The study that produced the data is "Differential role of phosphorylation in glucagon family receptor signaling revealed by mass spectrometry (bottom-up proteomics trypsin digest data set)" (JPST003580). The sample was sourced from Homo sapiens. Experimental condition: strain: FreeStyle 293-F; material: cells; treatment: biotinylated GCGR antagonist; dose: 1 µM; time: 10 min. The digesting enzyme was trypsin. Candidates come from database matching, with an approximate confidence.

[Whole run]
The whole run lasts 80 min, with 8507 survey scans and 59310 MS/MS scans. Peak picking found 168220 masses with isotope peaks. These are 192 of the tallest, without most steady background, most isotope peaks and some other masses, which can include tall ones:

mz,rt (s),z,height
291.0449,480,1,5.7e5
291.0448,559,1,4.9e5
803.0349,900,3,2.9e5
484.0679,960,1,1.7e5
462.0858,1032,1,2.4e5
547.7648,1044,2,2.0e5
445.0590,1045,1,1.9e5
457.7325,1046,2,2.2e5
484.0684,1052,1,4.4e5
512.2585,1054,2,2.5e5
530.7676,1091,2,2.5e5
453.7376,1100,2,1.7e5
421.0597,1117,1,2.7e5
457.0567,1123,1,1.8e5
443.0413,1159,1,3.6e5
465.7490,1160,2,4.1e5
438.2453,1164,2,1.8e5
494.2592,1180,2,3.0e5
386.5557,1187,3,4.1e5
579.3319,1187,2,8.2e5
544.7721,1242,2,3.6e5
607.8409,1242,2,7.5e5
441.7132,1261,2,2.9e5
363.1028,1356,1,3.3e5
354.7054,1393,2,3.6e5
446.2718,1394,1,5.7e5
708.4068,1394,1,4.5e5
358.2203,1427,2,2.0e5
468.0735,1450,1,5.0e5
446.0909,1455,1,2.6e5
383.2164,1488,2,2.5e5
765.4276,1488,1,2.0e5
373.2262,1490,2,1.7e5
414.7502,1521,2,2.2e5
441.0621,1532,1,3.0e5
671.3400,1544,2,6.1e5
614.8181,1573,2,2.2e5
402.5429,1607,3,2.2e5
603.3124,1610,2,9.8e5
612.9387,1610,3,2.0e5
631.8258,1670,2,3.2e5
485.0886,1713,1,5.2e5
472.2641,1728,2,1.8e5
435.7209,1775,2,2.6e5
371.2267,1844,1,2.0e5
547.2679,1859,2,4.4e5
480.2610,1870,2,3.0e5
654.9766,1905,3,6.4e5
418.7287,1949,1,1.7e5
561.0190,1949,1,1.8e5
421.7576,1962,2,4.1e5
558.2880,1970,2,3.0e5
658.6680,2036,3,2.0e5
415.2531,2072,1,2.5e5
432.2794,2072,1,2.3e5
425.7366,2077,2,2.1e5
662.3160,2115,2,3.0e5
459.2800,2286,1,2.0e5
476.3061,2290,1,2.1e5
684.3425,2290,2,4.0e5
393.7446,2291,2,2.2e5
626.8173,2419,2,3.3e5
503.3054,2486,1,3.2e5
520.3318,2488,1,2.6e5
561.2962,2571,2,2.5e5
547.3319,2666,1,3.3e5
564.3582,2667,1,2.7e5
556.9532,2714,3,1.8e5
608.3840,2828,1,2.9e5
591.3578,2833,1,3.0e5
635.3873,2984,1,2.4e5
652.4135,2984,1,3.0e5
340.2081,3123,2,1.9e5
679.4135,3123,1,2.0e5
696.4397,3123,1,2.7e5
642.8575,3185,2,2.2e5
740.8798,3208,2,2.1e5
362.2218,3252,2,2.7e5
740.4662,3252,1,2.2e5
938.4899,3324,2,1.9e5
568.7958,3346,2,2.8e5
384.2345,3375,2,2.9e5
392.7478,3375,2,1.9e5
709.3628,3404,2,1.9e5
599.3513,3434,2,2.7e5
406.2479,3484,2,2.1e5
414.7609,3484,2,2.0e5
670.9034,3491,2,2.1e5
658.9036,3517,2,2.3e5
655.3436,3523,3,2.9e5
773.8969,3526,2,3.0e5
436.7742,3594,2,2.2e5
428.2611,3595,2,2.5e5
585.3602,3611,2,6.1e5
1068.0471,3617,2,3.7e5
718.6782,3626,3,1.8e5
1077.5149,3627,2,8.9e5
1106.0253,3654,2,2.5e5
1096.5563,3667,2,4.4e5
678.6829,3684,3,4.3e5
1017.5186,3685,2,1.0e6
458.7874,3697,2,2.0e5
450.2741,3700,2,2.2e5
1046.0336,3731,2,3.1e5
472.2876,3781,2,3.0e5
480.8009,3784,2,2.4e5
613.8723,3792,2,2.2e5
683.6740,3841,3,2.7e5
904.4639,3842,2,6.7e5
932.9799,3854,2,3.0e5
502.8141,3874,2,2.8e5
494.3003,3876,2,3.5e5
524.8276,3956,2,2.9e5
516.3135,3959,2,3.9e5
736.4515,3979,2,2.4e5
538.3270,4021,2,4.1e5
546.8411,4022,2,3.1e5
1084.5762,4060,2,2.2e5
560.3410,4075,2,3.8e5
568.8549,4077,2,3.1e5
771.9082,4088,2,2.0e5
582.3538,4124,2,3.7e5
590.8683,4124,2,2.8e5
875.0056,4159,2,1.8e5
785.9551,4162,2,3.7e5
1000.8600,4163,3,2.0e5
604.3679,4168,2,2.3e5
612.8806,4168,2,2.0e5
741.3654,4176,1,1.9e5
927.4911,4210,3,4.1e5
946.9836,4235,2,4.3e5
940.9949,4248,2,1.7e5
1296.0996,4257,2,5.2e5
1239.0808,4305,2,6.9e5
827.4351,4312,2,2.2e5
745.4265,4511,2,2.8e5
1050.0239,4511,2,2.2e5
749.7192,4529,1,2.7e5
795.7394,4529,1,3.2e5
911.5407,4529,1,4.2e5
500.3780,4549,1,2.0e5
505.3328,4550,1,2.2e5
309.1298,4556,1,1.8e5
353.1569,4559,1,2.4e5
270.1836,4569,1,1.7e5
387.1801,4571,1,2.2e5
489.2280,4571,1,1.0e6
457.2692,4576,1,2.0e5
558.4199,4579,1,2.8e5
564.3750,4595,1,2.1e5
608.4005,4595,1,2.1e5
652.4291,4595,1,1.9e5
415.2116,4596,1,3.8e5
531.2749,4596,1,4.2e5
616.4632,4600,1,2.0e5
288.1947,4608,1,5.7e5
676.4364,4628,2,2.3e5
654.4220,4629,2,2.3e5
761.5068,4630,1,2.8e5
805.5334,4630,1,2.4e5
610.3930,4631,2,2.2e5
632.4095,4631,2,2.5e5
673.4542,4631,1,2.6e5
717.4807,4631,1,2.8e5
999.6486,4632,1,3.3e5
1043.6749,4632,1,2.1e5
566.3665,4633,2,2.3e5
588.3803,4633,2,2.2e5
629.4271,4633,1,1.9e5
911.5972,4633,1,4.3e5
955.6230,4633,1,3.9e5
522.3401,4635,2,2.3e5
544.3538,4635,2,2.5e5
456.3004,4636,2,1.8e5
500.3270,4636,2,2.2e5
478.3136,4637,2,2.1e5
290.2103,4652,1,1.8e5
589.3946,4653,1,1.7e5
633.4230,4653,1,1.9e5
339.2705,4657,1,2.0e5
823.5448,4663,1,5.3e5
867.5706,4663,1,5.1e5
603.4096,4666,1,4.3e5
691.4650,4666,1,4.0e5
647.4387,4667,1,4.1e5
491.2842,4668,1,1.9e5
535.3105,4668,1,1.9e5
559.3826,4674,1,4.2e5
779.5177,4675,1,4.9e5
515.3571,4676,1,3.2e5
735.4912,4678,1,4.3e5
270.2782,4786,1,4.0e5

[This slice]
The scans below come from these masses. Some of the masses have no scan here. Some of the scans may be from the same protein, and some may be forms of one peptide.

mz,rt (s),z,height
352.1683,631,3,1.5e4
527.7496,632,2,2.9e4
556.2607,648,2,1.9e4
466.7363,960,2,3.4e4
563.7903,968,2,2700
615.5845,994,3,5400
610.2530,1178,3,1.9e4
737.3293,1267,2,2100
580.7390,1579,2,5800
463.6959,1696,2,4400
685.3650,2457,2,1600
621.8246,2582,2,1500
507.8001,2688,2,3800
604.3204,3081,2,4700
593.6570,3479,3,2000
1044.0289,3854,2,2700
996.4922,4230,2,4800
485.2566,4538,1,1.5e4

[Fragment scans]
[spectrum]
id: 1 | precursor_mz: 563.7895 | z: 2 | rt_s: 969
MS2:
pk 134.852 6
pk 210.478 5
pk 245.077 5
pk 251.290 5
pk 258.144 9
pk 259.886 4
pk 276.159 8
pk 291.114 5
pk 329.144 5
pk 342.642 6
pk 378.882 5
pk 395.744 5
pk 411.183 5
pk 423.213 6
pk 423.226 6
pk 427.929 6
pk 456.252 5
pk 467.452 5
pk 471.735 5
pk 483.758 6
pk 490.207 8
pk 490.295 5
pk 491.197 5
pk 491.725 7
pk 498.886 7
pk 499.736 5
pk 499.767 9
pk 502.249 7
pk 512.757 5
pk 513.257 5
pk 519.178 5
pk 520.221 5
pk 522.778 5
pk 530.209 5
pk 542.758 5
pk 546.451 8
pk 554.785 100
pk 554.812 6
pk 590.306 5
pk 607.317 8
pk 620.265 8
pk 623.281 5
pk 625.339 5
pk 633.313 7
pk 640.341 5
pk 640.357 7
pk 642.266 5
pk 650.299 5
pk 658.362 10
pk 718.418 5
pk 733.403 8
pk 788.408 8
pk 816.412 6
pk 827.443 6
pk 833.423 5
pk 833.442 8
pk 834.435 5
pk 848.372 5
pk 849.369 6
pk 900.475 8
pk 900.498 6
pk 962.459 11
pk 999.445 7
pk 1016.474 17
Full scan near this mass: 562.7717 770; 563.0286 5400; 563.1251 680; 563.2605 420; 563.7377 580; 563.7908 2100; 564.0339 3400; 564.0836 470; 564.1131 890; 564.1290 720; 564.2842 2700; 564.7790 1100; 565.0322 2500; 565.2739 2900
Top hit: EPIERPEEK - 60%
Source protein: Protein PRRC2C (PRRC2C, Q9Y520), if the peptide is right
Explained peaks: 276.159 (y2) | 625.339 (b5) | 658.362 (y5) | 833.423 (b7-H2O) | 900.498 (y7)

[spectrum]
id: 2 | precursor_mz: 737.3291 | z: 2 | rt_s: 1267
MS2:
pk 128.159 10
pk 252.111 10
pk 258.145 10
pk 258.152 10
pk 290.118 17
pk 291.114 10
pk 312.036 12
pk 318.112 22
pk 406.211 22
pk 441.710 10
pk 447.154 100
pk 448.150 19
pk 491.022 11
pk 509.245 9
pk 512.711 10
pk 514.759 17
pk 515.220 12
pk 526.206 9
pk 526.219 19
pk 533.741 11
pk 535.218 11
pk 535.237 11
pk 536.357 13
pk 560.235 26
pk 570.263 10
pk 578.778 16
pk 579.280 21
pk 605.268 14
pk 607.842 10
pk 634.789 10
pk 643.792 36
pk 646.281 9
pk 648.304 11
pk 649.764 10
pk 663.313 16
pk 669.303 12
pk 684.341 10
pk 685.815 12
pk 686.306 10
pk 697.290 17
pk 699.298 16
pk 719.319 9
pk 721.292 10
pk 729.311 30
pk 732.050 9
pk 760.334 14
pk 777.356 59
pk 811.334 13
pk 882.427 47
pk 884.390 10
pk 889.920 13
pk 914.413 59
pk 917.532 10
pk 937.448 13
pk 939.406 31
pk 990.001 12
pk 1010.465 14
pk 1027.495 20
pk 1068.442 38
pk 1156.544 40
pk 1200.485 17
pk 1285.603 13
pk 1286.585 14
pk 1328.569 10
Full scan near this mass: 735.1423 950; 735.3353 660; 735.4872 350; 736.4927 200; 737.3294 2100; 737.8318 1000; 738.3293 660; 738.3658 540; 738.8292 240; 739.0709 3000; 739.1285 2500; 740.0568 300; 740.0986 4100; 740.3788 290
Top hit: (cam)-MEELHNQEMQK - 90%
Source protein: Splicing factor, proline- and glutamine-rich (SFPQ, P23246)
Explained peaks: 252.111 (internal HN) | 258.145 (y2-NH3) | 290.118 (a2) | 318.112 (b2) | 406.211 (y3) | 447.154 (b3) | 526.206 (b8-NH3²⁺) | 560.235 (b4) | 570.263 (y9-NH3²⁺) | 578.778 (y9²⁺) | 579.280 (y9²⁺+i) | 634.789 (y10-NH3²⁺) | 646.281 (y5-NH3) | 663.313 (y5) | 669.303 (a5) | 697.290 (b5) | 760.334 (y6-NH3) | 777.356 (y6) | 811.334 (b6) | 914.413 (y7) | 939.406 (b7) | 1010.465 (y8-NH3) | 1027.495 (y8) | 1068.442 (b8) | 1156.544 (y9) | 1285.603 (y10)

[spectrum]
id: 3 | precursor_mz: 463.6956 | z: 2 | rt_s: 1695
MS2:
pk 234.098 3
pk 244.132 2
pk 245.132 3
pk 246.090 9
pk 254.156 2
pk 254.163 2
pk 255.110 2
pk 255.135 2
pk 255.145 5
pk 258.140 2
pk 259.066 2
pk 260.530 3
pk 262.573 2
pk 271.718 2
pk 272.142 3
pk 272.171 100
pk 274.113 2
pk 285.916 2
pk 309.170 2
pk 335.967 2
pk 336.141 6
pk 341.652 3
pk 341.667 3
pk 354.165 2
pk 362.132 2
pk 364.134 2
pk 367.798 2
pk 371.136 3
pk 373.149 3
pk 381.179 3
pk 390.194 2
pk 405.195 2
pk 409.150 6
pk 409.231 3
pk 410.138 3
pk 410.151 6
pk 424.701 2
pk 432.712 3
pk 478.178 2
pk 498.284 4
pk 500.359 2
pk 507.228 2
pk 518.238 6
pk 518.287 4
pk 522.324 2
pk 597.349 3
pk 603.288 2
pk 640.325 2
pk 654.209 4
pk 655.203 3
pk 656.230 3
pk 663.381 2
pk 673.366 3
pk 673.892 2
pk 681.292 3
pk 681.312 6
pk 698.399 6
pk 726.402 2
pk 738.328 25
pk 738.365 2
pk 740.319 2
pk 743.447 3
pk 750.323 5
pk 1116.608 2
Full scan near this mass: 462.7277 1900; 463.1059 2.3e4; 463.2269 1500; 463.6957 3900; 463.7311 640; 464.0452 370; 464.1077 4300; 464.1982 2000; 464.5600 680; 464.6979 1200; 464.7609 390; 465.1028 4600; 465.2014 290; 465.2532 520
Top hit: (cam)-MGYMDPR - 85%
Source protein: Splicing factor, proline- and glutamine-rich (SFPQ, P23246)
Explained peaks: 246.090 (b2) | 255.145 (y2-NH3) | 272.171 (y2) | 409.150 (b3) | 410.138 (internal YMD) | 518.238 (y4) | 681.312 (y5) | 738.328 (y6)

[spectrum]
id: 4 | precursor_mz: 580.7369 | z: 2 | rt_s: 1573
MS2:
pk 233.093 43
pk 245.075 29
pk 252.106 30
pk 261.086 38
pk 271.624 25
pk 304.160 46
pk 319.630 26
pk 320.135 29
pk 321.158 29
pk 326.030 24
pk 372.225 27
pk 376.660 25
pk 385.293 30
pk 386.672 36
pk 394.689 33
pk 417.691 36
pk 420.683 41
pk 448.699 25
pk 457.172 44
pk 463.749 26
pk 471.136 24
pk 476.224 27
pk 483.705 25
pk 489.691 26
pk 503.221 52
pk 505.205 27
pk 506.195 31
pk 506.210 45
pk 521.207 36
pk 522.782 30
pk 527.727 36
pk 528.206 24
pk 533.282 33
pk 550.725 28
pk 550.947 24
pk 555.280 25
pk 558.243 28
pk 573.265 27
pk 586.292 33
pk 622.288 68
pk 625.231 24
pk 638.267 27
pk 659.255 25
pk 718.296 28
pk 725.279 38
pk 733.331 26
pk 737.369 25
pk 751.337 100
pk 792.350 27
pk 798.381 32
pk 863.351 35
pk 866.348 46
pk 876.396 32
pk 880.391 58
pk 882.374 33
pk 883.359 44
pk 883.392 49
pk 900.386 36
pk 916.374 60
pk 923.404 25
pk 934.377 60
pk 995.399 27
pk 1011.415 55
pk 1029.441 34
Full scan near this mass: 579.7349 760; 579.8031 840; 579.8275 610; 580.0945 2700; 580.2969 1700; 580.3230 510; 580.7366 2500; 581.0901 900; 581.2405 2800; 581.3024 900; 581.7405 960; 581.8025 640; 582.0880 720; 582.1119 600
Top hit: MEELHNQEM - 99%
Source protein: Splicing factor, proline- and glutamine-rich (SFPQ, P23246)
Explained peaks: 233.093 (a2) | 261.086 (b2) | 503.221 (b4) | 506.210 (b8²⁺) | 521.207 (y4) | 882.374 (b7) | 883.359 (y7-NH3) | 900.386 (y7) | 1011.415 (b8) | 1029.441 (y8)

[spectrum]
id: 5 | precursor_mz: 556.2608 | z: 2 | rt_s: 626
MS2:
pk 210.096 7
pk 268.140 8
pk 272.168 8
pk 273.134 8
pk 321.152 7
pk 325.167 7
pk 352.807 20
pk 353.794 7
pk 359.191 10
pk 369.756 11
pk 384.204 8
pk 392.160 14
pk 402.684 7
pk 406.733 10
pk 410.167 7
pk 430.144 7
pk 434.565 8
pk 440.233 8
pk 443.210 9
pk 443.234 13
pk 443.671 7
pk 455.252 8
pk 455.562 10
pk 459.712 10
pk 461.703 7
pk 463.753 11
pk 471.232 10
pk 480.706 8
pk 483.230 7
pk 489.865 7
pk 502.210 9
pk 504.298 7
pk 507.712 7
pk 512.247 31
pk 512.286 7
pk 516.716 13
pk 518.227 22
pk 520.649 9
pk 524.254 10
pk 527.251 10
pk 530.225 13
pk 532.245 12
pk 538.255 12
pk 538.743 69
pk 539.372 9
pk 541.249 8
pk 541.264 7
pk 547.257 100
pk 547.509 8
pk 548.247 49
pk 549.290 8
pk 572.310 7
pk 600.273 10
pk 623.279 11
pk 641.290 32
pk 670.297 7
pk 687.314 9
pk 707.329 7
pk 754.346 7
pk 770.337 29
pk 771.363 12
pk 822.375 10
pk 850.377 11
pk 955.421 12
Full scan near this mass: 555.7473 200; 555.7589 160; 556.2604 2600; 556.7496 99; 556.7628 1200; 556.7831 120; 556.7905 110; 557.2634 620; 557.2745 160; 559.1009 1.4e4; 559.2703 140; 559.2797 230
Top hit: (cam)-QREESYSR - 60%
Source protein: Splicing factor, proline- and glutamine-rich (SFPQ, P23246), if the peptide is right
Explained peaks: 321.152 (y5²⁺) | 325.167 (b2-NH3) | 443.234 (a3) | 471.232 (b3) | 512.247 (y4) | 547.257 (precursor-H2O²⁺) | 600.273 (b4) | 623.279 (y5-H2O) | 641.290 (y5) | 687.314 (b5) | 770.337 (y6) | 822.375 (a6) | 850.377 (b6)

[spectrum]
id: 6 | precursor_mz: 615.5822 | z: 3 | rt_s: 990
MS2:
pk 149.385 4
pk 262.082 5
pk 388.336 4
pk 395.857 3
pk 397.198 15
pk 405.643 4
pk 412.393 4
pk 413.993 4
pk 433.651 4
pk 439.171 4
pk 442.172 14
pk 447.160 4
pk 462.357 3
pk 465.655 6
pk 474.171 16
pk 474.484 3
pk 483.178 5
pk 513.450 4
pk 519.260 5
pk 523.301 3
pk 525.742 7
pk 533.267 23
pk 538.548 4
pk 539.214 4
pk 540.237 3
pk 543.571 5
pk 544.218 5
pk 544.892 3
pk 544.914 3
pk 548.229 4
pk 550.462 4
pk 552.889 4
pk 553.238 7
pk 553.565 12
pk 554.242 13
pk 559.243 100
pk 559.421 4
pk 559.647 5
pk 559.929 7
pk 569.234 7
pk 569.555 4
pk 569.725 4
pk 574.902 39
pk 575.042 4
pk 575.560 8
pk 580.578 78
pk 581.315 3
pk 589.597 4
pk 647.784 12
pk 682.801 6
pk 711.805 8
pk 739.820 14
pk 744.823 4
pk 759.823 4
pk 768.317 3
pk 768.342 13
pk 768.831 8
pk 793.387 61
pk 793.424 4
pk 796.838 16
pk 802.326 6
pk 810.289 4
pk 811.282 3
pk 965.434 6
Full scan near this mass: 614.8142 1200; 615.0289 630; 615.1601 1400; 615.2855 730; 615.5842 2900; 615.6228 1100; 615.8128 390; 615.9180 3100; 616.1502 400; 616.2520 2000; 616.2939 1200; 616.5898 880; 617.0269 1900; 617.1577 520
Top hit: (cam)-MGGGGAMNM(ox)GDPYGSGGQK - 15%; alternatively (cam)-M(ox)GGGGAMNMGDPYGSGGQK - 10%; alternatively (cam)-MGGGGAM(ox)NMGDPYGSGGQK - 10%
Source protein: Splicing factor, proline- and glutamine-rich (SFPQ, P23246), if the peptide is right
Explained peaks, taking the likeliest candidate: 397.198 (y8²⁺) | 533.267 (y6) | 548.229 (y11-NH3²⁺) | 793.387 (y8) | 965.434 (y10)

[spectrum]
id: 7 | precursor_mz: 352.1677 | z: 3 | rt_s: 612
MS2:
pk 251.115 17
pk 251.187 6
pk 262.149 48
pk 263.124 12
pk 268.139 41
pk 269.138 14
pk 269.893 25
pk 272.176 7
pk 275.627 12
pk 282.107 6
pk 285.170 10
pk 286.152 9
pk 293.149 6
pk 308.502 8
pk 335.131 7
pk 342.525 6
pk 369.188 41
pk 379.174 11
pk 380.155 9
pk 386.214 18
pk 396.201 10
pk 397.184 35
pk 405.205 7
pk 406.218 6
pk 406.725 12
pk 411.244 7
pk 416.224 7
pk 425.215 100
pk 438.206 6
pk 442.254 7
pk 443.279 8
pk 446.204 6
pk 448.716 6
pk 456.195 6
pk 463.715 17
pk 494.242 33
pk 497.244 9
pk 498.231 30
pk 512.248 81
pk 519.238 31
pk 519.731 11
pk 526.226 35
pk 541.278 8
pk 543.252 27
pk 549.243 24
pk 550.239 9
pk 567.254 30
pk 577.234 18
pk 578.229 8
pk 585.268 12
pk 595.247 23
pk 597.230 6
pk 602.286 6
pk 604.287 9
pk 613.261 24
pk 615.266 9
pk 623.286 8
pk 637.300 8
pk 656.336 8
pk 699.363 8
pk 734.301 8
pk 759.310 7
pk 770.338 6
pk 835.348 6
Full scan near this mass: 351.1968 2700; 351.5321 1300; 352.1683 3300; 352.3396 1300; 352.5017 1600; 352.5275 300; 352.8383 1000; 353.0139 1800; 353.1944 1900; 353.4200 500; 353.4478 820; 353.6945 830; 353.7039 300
Top hit: QREESYSR - 99%
Source protein: Splicing factor, proline- and glutamine-rich (SFPQ, P23246)
Explained peaks: 262.149 (y2) | 263.124 (b4-H2O²⁺) | 268.139 (b2-NH3) | 285.170 (b2) | 286.152 (internal RE) | 386.214 (a3) | 396.201 (b3-H2O) | 397.184 (b6²⁺) | 425.215 (y3) | 463.715 (y7²⁺) | 494.242 (y4-H2O) | 512.248 (y4) | 526.226 (b4-NH3) | 543.252 (b4) | 613.261 (b5-NH3) | 623.286 (y5-H2O) | 770.338 (y6)

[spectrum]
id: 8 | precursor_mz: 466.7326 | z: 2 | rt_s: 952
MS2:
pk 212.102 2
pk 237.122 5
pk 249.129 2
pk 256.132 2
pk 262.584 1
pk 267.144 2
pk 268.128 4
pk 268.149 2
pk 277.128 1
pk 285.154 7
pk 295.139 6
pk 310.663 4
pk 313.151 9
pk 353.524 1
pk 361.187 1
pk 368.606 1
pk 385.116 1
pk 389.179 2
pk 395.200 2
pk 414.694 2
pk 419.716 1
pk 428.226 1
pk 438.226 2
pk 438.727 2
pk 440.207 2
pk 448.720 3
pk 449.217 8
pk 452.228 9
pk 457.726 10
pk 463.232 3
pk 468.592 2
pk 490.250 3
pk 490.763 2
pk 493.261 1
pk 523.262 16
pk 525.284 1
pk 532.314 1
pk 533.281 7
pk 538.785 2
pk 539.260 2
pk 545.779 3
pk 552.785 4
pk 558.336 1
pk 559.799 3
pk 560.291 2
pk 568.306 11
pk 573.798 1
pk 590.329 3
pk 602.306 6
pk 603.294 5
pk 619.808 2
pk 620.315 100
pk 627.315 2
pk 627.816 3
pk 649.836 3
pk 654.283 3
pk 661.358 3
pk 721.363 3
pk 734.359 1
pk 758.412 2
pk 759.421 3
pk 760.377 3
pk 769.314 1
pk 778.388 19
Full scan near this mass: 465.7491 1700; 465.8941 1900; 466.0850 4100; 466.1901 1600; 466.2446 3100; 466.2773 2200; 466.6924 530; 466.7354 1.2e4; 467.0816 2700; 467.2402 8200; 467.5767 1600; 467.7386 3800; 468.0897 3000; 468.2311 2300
Top hit: GPGTPAGYGR - 99%
Source protein: Splicing factor, proline- and glutamine-rich (SFPQ, P23246)
Explained peaks: 212.102 (b3) | 285.154 (a4) | 295.139 (b4-H2O) | 310.663 (y6²⁺) | 313.151 (b4) | 361.187 (y7²⁺) | 389.179 (internal PAGY) | 395.200 (y3) | 438.226 (y9²⁺) | 452.228 (y4) | 457.726 (precursor-H2O²⁺) | 463.232 (b6-H2O) | 523.262 (y5) | 603.294 (y6-NH3) | 620.315 (y6) | 721.363 (y7) | 760.377 (y8-H2O) | 778.388 (y8)

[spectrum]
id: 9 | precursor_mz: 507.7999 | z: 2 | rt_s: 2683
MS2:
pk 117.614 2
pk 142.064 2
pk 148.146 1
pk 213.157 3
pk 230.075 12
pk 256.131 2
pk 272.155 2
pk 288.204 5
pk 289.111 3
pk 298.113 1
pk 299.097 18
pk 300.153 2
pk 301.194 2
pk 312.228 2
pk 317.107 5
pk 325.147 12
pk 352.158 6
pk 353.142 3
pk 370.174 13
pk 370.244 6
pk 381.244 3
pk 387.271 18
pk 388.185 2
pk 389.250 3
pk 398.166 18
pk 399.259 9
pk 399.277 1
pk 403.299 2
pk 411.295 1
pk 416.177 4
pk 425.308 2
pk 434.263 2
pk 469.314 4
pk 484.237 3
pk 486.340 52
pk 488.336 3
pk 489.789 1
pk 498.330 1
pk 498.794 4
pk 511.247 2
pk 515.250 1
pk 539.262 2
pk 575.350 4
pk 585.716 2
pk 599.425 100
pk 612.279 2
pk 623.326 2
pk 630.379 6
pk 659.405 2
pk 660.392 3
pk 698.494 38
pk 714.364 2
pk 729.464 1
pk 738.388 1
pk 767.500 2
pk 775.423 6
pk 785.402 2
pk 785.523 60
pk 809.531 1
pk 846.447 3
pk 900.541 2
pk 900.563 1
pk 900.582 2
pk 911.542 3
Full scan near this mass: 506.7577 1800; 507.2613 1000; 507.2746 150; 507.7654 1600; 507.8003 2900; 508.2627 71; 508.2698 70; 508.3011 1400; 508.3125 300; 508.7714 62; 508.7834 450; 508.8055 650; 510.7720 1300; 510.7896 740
Top hit: (cam)-GDSVIVVLR - 85%
Source protein: Small nuclear ribonucleoprotein Sm D2 (SNRPD2, P62316)
Explained peaks: 230.075 (b2) | 288.204 (y2) | 289.111 (a3) | 299.097 (b3-H2O) | 312.228 (internal VIV) | 317.107 (b3) | 370.244 (y3-NH3) | 387.271 (y3) | 388.185 (a4) | 398.166 (b4-H2O) | 399.259 (internal SVIV) | 411.295 (internal VIVV) | 416.177 (b4) | 469.314 (y4-NH3) | 486.340 (y4) | 498.794 (precursor-H2O²⁺) | 511.247 (b5-H2O) | 599.425 (y5) | 698.494 (y6) | 785.523 (y7) | 900.541 (y8)

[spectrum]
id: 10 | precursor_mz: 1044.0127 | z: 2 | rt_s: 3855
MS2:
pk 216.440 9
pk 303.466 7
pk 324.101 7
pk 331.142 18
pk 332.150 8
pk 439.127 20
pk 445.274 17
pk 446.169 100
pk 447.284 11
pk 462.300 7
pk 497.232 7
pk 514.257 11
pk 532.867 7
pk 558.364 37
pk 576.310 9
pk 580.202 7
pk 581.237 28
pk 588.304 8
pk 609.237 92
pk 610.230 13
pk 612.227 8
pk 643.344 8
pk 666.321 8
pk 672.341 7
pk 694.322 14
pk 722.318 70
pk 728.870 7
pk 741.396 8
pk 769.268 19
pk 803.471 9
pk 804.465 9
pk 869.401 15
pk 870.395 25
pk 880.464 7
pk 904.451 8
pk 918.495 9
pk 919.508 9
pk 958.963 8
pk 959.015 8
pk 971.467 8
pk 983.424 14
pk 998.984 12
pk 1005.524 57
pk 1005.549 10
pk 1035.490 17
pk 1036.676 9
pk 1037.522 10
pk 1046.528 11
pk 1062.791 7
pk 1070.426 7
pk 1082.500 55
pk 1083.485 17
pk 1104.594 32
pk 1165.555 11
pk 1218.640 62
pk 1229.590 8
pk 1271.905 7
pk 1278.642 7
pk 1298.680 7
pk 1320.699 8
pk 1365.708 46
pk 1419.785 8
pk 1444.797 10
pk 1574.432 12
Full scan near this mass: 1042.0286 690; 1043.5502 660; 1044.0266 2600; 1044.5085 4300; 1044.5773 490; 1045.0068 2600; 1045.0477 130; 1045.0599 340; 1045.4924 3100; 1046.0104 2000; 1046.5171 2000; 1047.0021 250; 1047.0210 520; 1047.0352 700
Top hit: (cam)-IC(cam)DYLFNVSDSSALNLAK - 90%
Source protein: Double-stranded RNA-specific adenosine deaminase (ADAR, P55265)
Explained peaks: 331.142 (b2) | 439.127 (internal C(cam)DY) | 445.274 (y4) | 446.169 (b3) | 558.364 (y5) | 609.237 (b4) | 694.322 (a5) | 722.318 (b5) | 803.471 (y8) | 869.401 (b6) | 918.495 (y9) | 958.963 (y17²⁺) | 983.424 (b7) | 1005.524 (y10) | 1035.490 (precursor-NH3²⁺) | 1082.500 (b8) | 1104.594 (y11) | 1218.640 (y12) | 1365.708 (y13)

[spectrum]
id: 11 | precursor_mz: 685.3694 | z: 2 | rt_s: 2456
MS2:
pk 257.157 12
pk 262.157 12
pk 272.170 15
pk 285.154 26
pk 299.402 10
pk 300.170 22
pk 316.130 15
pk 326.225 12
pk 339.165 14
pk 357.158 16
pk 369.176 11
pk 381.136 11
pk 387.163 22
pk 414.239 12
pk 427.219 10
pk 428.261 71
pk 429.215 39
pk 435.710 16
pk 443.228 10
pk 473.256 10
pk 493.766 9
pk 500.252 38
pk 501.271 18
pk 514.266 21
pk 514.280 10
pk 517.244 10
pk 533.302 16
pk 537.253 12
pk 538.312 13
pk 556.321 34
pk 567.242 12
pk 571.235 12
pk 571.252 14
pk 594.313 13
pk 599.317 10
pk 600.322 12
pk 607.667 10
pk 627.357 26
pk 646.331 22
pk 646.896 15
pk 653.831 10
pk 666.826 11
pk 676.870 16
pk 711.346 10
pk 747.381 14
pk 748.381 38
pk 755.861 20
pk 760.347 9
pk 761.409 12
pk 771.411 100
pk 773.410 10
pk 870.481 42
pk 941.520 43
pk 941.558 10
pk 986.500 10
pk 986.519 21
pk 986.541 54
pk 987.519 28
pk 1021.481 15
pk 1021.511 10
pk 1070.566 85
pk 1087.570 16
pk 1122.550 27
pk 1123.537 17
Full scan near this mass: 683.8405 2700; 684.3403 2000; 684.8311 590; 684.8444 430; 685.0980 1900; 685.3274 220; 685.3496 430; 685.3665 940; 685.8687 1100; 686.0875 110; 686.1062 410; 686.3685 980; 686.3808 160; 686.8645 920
Top hit: LWEAVSGAQPVGR - 99%
Source protein: Zinc finger protein 346 (ZNF346, Q9UL40)
Explained peaks: 300.170 (b2) | 316.130 (internal WE) | 428.261 (y4) | 429.215 (b3) | 500.252 (b4) | 556.321 (y5) | 599.317 (b5) | 627.357 (y6) | 771.411 (y8) | 870.481 (y9) | 941.520 (y10) | 1021.511 (b10-H2O) | 1070.566 (y11)

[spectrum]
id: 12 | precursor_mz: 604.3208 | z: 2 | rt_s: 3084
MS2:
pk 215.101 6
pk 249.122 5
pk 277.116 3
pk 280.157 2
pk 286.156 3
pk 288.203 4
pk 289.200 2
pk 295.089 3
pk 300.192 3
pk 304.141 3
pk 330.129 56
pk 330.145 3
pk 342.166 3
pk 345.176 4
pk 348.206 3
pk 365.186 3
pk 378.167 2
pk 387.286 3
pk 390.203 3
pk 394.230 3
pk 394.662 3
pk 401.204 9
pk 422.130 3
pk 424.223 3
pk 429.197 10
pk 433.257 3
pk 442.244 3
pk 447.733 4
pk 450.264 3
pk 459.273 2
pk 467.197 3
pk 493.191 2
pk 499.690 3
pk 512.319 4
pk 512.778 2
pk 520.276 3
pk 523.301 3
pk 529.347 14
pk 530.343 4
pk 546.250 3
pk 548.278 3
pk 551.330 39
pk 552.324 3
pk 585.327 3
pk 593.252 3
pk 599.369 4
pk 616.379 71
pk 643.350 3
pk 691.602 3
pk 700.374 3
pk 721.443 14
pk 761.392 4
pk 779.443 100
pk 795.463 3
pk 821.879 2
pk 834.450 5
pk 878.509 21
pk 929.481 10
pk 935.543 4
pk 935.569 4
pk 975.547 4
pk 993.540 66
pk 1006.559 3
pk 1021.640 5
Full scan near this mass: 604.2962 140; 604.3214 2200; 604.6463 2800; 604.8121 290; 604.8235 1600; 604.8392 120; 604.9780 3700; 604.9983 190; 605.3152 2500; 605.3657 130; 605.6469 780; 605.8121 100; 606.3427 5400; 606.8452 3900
Top hit: DVDVYSQILR - 99%
Source protein: Nuclear pore complex protein Nup85 (NUP85, Q9BW27)
Explained peaks: 215.101 (b2) | 288.203 (y2) | 330.129 (b3) | 378.167 (internal DVY) | 401.204 (a4) | 429.197 (b4) | 512.319 (y4-NH3) | 529.347 (y4) | 616.379 (y5) | 779.443 (y6) | 878.509 (y7) | 993.540 (y8)

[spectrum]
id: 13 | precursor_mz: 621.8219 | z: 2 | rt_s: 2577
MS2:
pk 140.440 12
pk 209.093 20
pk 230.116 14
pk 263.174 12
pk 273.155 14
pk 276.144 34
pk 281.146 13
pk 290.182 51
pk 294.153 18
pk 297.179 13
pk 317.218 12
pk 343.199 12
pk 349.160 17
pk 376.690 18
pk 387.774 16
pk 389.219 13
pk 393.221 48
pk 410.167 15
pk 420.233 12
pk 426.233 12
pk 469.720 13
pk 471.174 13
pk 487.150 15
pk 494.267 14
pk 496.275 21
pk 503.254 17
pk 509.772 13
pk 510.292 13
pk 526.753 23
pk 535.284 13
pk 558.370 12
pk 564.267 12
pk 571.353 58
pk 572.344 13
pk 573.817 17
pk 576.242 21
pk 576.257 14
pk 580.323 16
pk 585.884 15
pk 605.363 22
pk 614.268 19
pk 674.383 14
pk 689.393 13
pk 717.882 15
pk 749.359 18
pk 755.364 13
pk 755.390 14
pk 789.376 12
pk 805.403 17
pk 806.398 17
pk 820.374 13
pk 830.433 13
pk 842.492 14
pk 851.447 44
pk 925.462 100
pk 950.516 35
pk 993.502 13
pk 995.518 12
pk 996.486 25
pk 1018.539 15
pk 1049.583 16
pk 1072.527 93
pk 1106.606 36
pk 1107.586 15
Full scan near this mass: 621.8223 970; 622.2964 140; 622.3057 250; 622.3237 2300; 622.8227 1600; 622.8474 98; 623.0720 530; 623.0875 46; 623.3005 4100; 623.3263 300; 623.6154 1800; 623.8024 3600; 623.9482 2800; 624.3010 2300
Top hit: (cam)-IFANTESYLK - 90%
Source protein: Nuclear cap-binding protein subunit 1 (NCBP1, Q09161)
Explained peaks: 290.182 (a2) | 389.219 (b3) | 503.254 (b4) | 510.292 (y4) | 820.374 (b7) | 925.462 (y8) | 1072.527 (y9)

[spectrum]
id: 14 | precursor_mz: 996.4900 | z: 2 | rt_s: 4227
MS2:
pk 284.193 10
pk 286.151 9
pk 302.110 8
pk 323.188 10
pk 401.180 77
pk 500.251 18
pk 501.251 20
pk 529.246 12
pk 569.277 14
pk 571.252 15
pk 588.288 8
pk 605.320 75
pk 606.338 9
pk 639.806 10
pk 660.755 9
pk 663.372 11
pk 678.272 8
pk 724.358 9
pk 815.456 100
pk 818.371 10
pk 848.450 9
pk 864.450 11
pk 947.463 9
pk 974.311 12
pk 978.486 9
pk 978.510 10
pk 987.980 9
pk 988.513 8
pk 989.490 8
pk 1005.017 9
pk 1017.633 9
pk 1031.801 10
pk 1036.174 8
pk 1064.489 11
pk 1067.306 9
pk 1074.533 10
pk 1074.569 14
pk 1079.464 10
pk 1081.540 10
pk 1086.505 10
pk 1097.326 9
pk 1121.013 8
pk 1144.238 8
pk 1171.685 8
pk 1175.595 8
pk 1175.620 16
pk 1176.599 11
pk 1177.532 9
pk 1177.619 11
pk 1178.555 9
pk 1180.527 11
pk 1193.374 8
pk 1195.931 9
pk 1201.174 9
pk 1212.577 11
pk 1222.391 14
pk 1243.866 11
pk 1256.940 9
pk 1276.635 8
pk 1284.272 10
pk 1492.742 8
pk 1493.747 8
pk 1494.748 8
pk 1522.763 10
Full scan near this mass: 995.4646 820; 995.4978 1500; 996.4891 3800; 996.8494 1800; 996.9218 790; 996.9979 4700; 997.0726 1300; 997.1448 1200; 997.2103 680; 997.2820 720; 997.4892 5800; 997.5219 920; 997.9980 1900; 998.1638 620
Top hit: VWDVSTETC(cam)VPLPWFR - 90%
Source protein: Aladin (AAAS, Q9NRG9)
Explained peaks: 286.151 (b2) | 401.180 (b3) | 500.251 (b4) | 569.277 (b5-H2O) | 588.288 (y4-NH3) | 605.320 (y4) | 815.456 (y6) | 987.980 (precursor-NH3²⁺) | 1074.569 (y8) | 1175.595 (y9) | 1176.599 (y9+i) | 1177.532 (b10) | 1492.742 (y12) | 1493.747 (y12+i) | 1494.748 (y12+2i)

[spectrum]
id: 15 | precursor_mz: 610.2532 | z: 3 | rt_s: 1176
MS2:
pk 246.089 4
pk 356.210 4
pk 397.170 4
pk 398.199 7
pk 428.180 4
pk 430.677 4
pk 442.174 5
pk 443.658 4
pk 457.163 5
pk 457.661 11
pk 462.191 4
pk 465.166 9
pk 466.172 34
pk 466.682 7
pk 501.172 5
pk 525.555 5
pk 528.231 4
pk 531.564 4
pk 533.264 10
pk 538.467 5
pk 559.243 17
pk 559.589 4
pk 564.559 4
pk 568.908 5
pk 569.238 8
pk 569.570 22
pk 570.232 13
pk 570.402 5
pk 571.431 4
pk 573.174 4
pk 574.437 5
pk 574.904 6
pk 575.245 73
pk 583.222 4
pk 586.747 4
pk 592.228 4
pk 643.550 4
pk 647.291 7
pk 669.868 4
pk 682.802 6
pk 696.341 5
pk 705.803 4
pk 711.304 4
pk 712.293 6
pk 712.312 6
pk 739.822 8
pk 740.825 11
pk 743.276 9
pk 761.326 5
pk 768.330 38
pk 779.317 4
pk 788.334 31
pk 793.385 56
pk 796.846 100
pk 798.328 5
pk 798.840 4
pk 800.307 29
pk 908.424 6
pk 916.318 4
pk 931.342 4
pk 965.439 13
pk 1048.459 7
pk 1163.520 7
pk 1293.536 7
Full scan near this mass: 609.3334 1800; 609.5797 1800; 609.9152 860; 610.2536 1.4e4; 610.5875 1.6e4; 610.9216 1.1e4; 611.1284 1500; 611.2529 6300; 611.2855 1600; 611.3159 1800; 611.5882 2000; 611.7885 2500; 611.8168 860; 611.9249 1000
Top hit: (cam)-MGGGGAMNMGDPYGSGGQK - 35%
Source protein: Splicing factor, proline- and glutamine-rich (SFPQ, P23246), if the peptide is right
Explained peaks: 246.089 (b2) | 533.264 (y6) | 696.341 (y7) | 793.385 (y8) | 908.424 (y9) | 965.439 (y10)

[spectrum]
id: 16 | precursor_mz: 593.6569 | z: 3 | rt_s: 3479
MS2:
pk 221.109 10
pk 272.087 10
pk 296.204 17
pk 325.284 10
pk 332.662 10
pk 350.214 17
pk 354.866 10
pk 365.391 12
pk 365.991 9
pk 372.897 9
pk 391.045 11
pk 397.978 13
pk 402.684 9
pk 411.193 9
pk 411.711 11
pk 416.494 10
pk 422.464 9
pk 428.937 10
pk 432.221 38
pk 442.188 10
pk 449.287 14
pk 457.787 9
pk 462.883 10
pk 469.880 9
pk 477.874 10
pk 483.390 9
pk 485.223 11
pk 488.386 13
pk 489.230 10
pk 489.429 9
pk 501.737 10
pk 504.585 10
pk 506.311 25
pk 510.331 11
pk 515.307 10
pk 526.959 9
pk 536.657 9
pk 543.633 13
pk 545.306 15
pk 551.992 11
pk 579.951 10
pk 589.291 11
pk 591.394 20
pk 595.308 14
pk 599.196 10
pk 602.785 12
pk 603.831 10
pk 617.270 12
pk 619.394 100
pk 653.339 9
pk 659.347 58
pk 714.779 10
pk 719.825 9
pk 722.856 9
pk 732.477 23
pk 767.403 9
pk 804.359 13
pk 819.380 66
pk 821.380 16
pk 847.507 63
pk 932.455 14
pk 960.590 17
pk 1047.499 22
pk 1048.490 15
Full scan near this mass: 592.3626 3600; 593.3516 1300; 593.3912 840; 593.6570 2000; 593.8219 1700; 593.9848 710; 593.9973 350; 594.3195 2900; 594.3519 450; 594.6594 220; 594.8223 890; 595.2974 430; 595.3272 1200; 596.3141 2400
Top hit: VHIVGILDIC(cam)NLGNNK - 99%
Source protein: RPA-related protein RADX (RADX, Q6NSI4)
Explained peaks: 432.221 (y4) | 449.287 (b4) | 506.311 (b5) | 545.306 (y5) | 619.394 (b6) | 659.347 (y6) | 732.477 (b7) | 819.380 (y7) | 847.507 (b8) | 932.455 (y8) | 960.590 (b9) | 1047.499 (y9)

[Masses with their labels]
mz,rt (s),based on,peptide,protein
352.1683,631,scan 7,QREESYSR,SFPQ
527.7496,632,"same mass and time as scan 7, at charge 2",QREESYSR,SFPQ
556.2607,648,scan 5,(cam)-QREESYSR (uncertain),"SFPQ, if the peptide is right"
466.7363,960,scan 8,GPGTPAGYGR,SFPQ
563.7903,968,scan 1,EPIERPEEK (uncertain),"PRRC2C, if the peptide is right"
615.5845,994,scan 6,(cam)-MGGGGAMNM(ox)GDPYGSGGQK (only a guess),"SFPQ, if the peptide is right"
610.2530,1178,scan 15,(cam)-MGGGGAMNMGDPYGSGGQK (only a guess),"SFPQ, if the peptide is right"
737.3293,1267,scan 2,(cam)-MEELHNQEMQK,SFPQ
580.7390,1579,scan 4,MEELHNQEM,SFPQ
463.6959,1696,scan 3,(cam)-MGYMDPR,SFPQ
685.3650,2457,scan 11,LWEAVSGAQPVGR,ZNF346
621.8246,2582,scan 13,(cam)-IFANTESYLK,NCBP1
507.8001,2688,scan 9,(cam)-GDSVIVVLR,SNRPD2
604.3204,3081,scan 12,DVDVYSQILR,NUP85
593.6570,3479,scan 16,VHIVGILDIC(cam)NLGNNK,RADX
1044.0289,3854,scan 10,(cam)-IC(cam)DYLFNVSDSSALNLAK,ADAR
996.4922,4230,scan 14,VWDVSTETC(cam)VPLPWFR,AAAS
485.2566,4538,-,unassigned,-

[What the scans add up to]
- Scans 2, 3, 4, 7 and 8: 5 peptides of Splicing factor, proline- and glutamine-rich (SFPQ, P23246). These scans cover residues 549-559, 592-606 and 684-693 of its 707 residues. Scans 5, 6 and 15 may belong here too.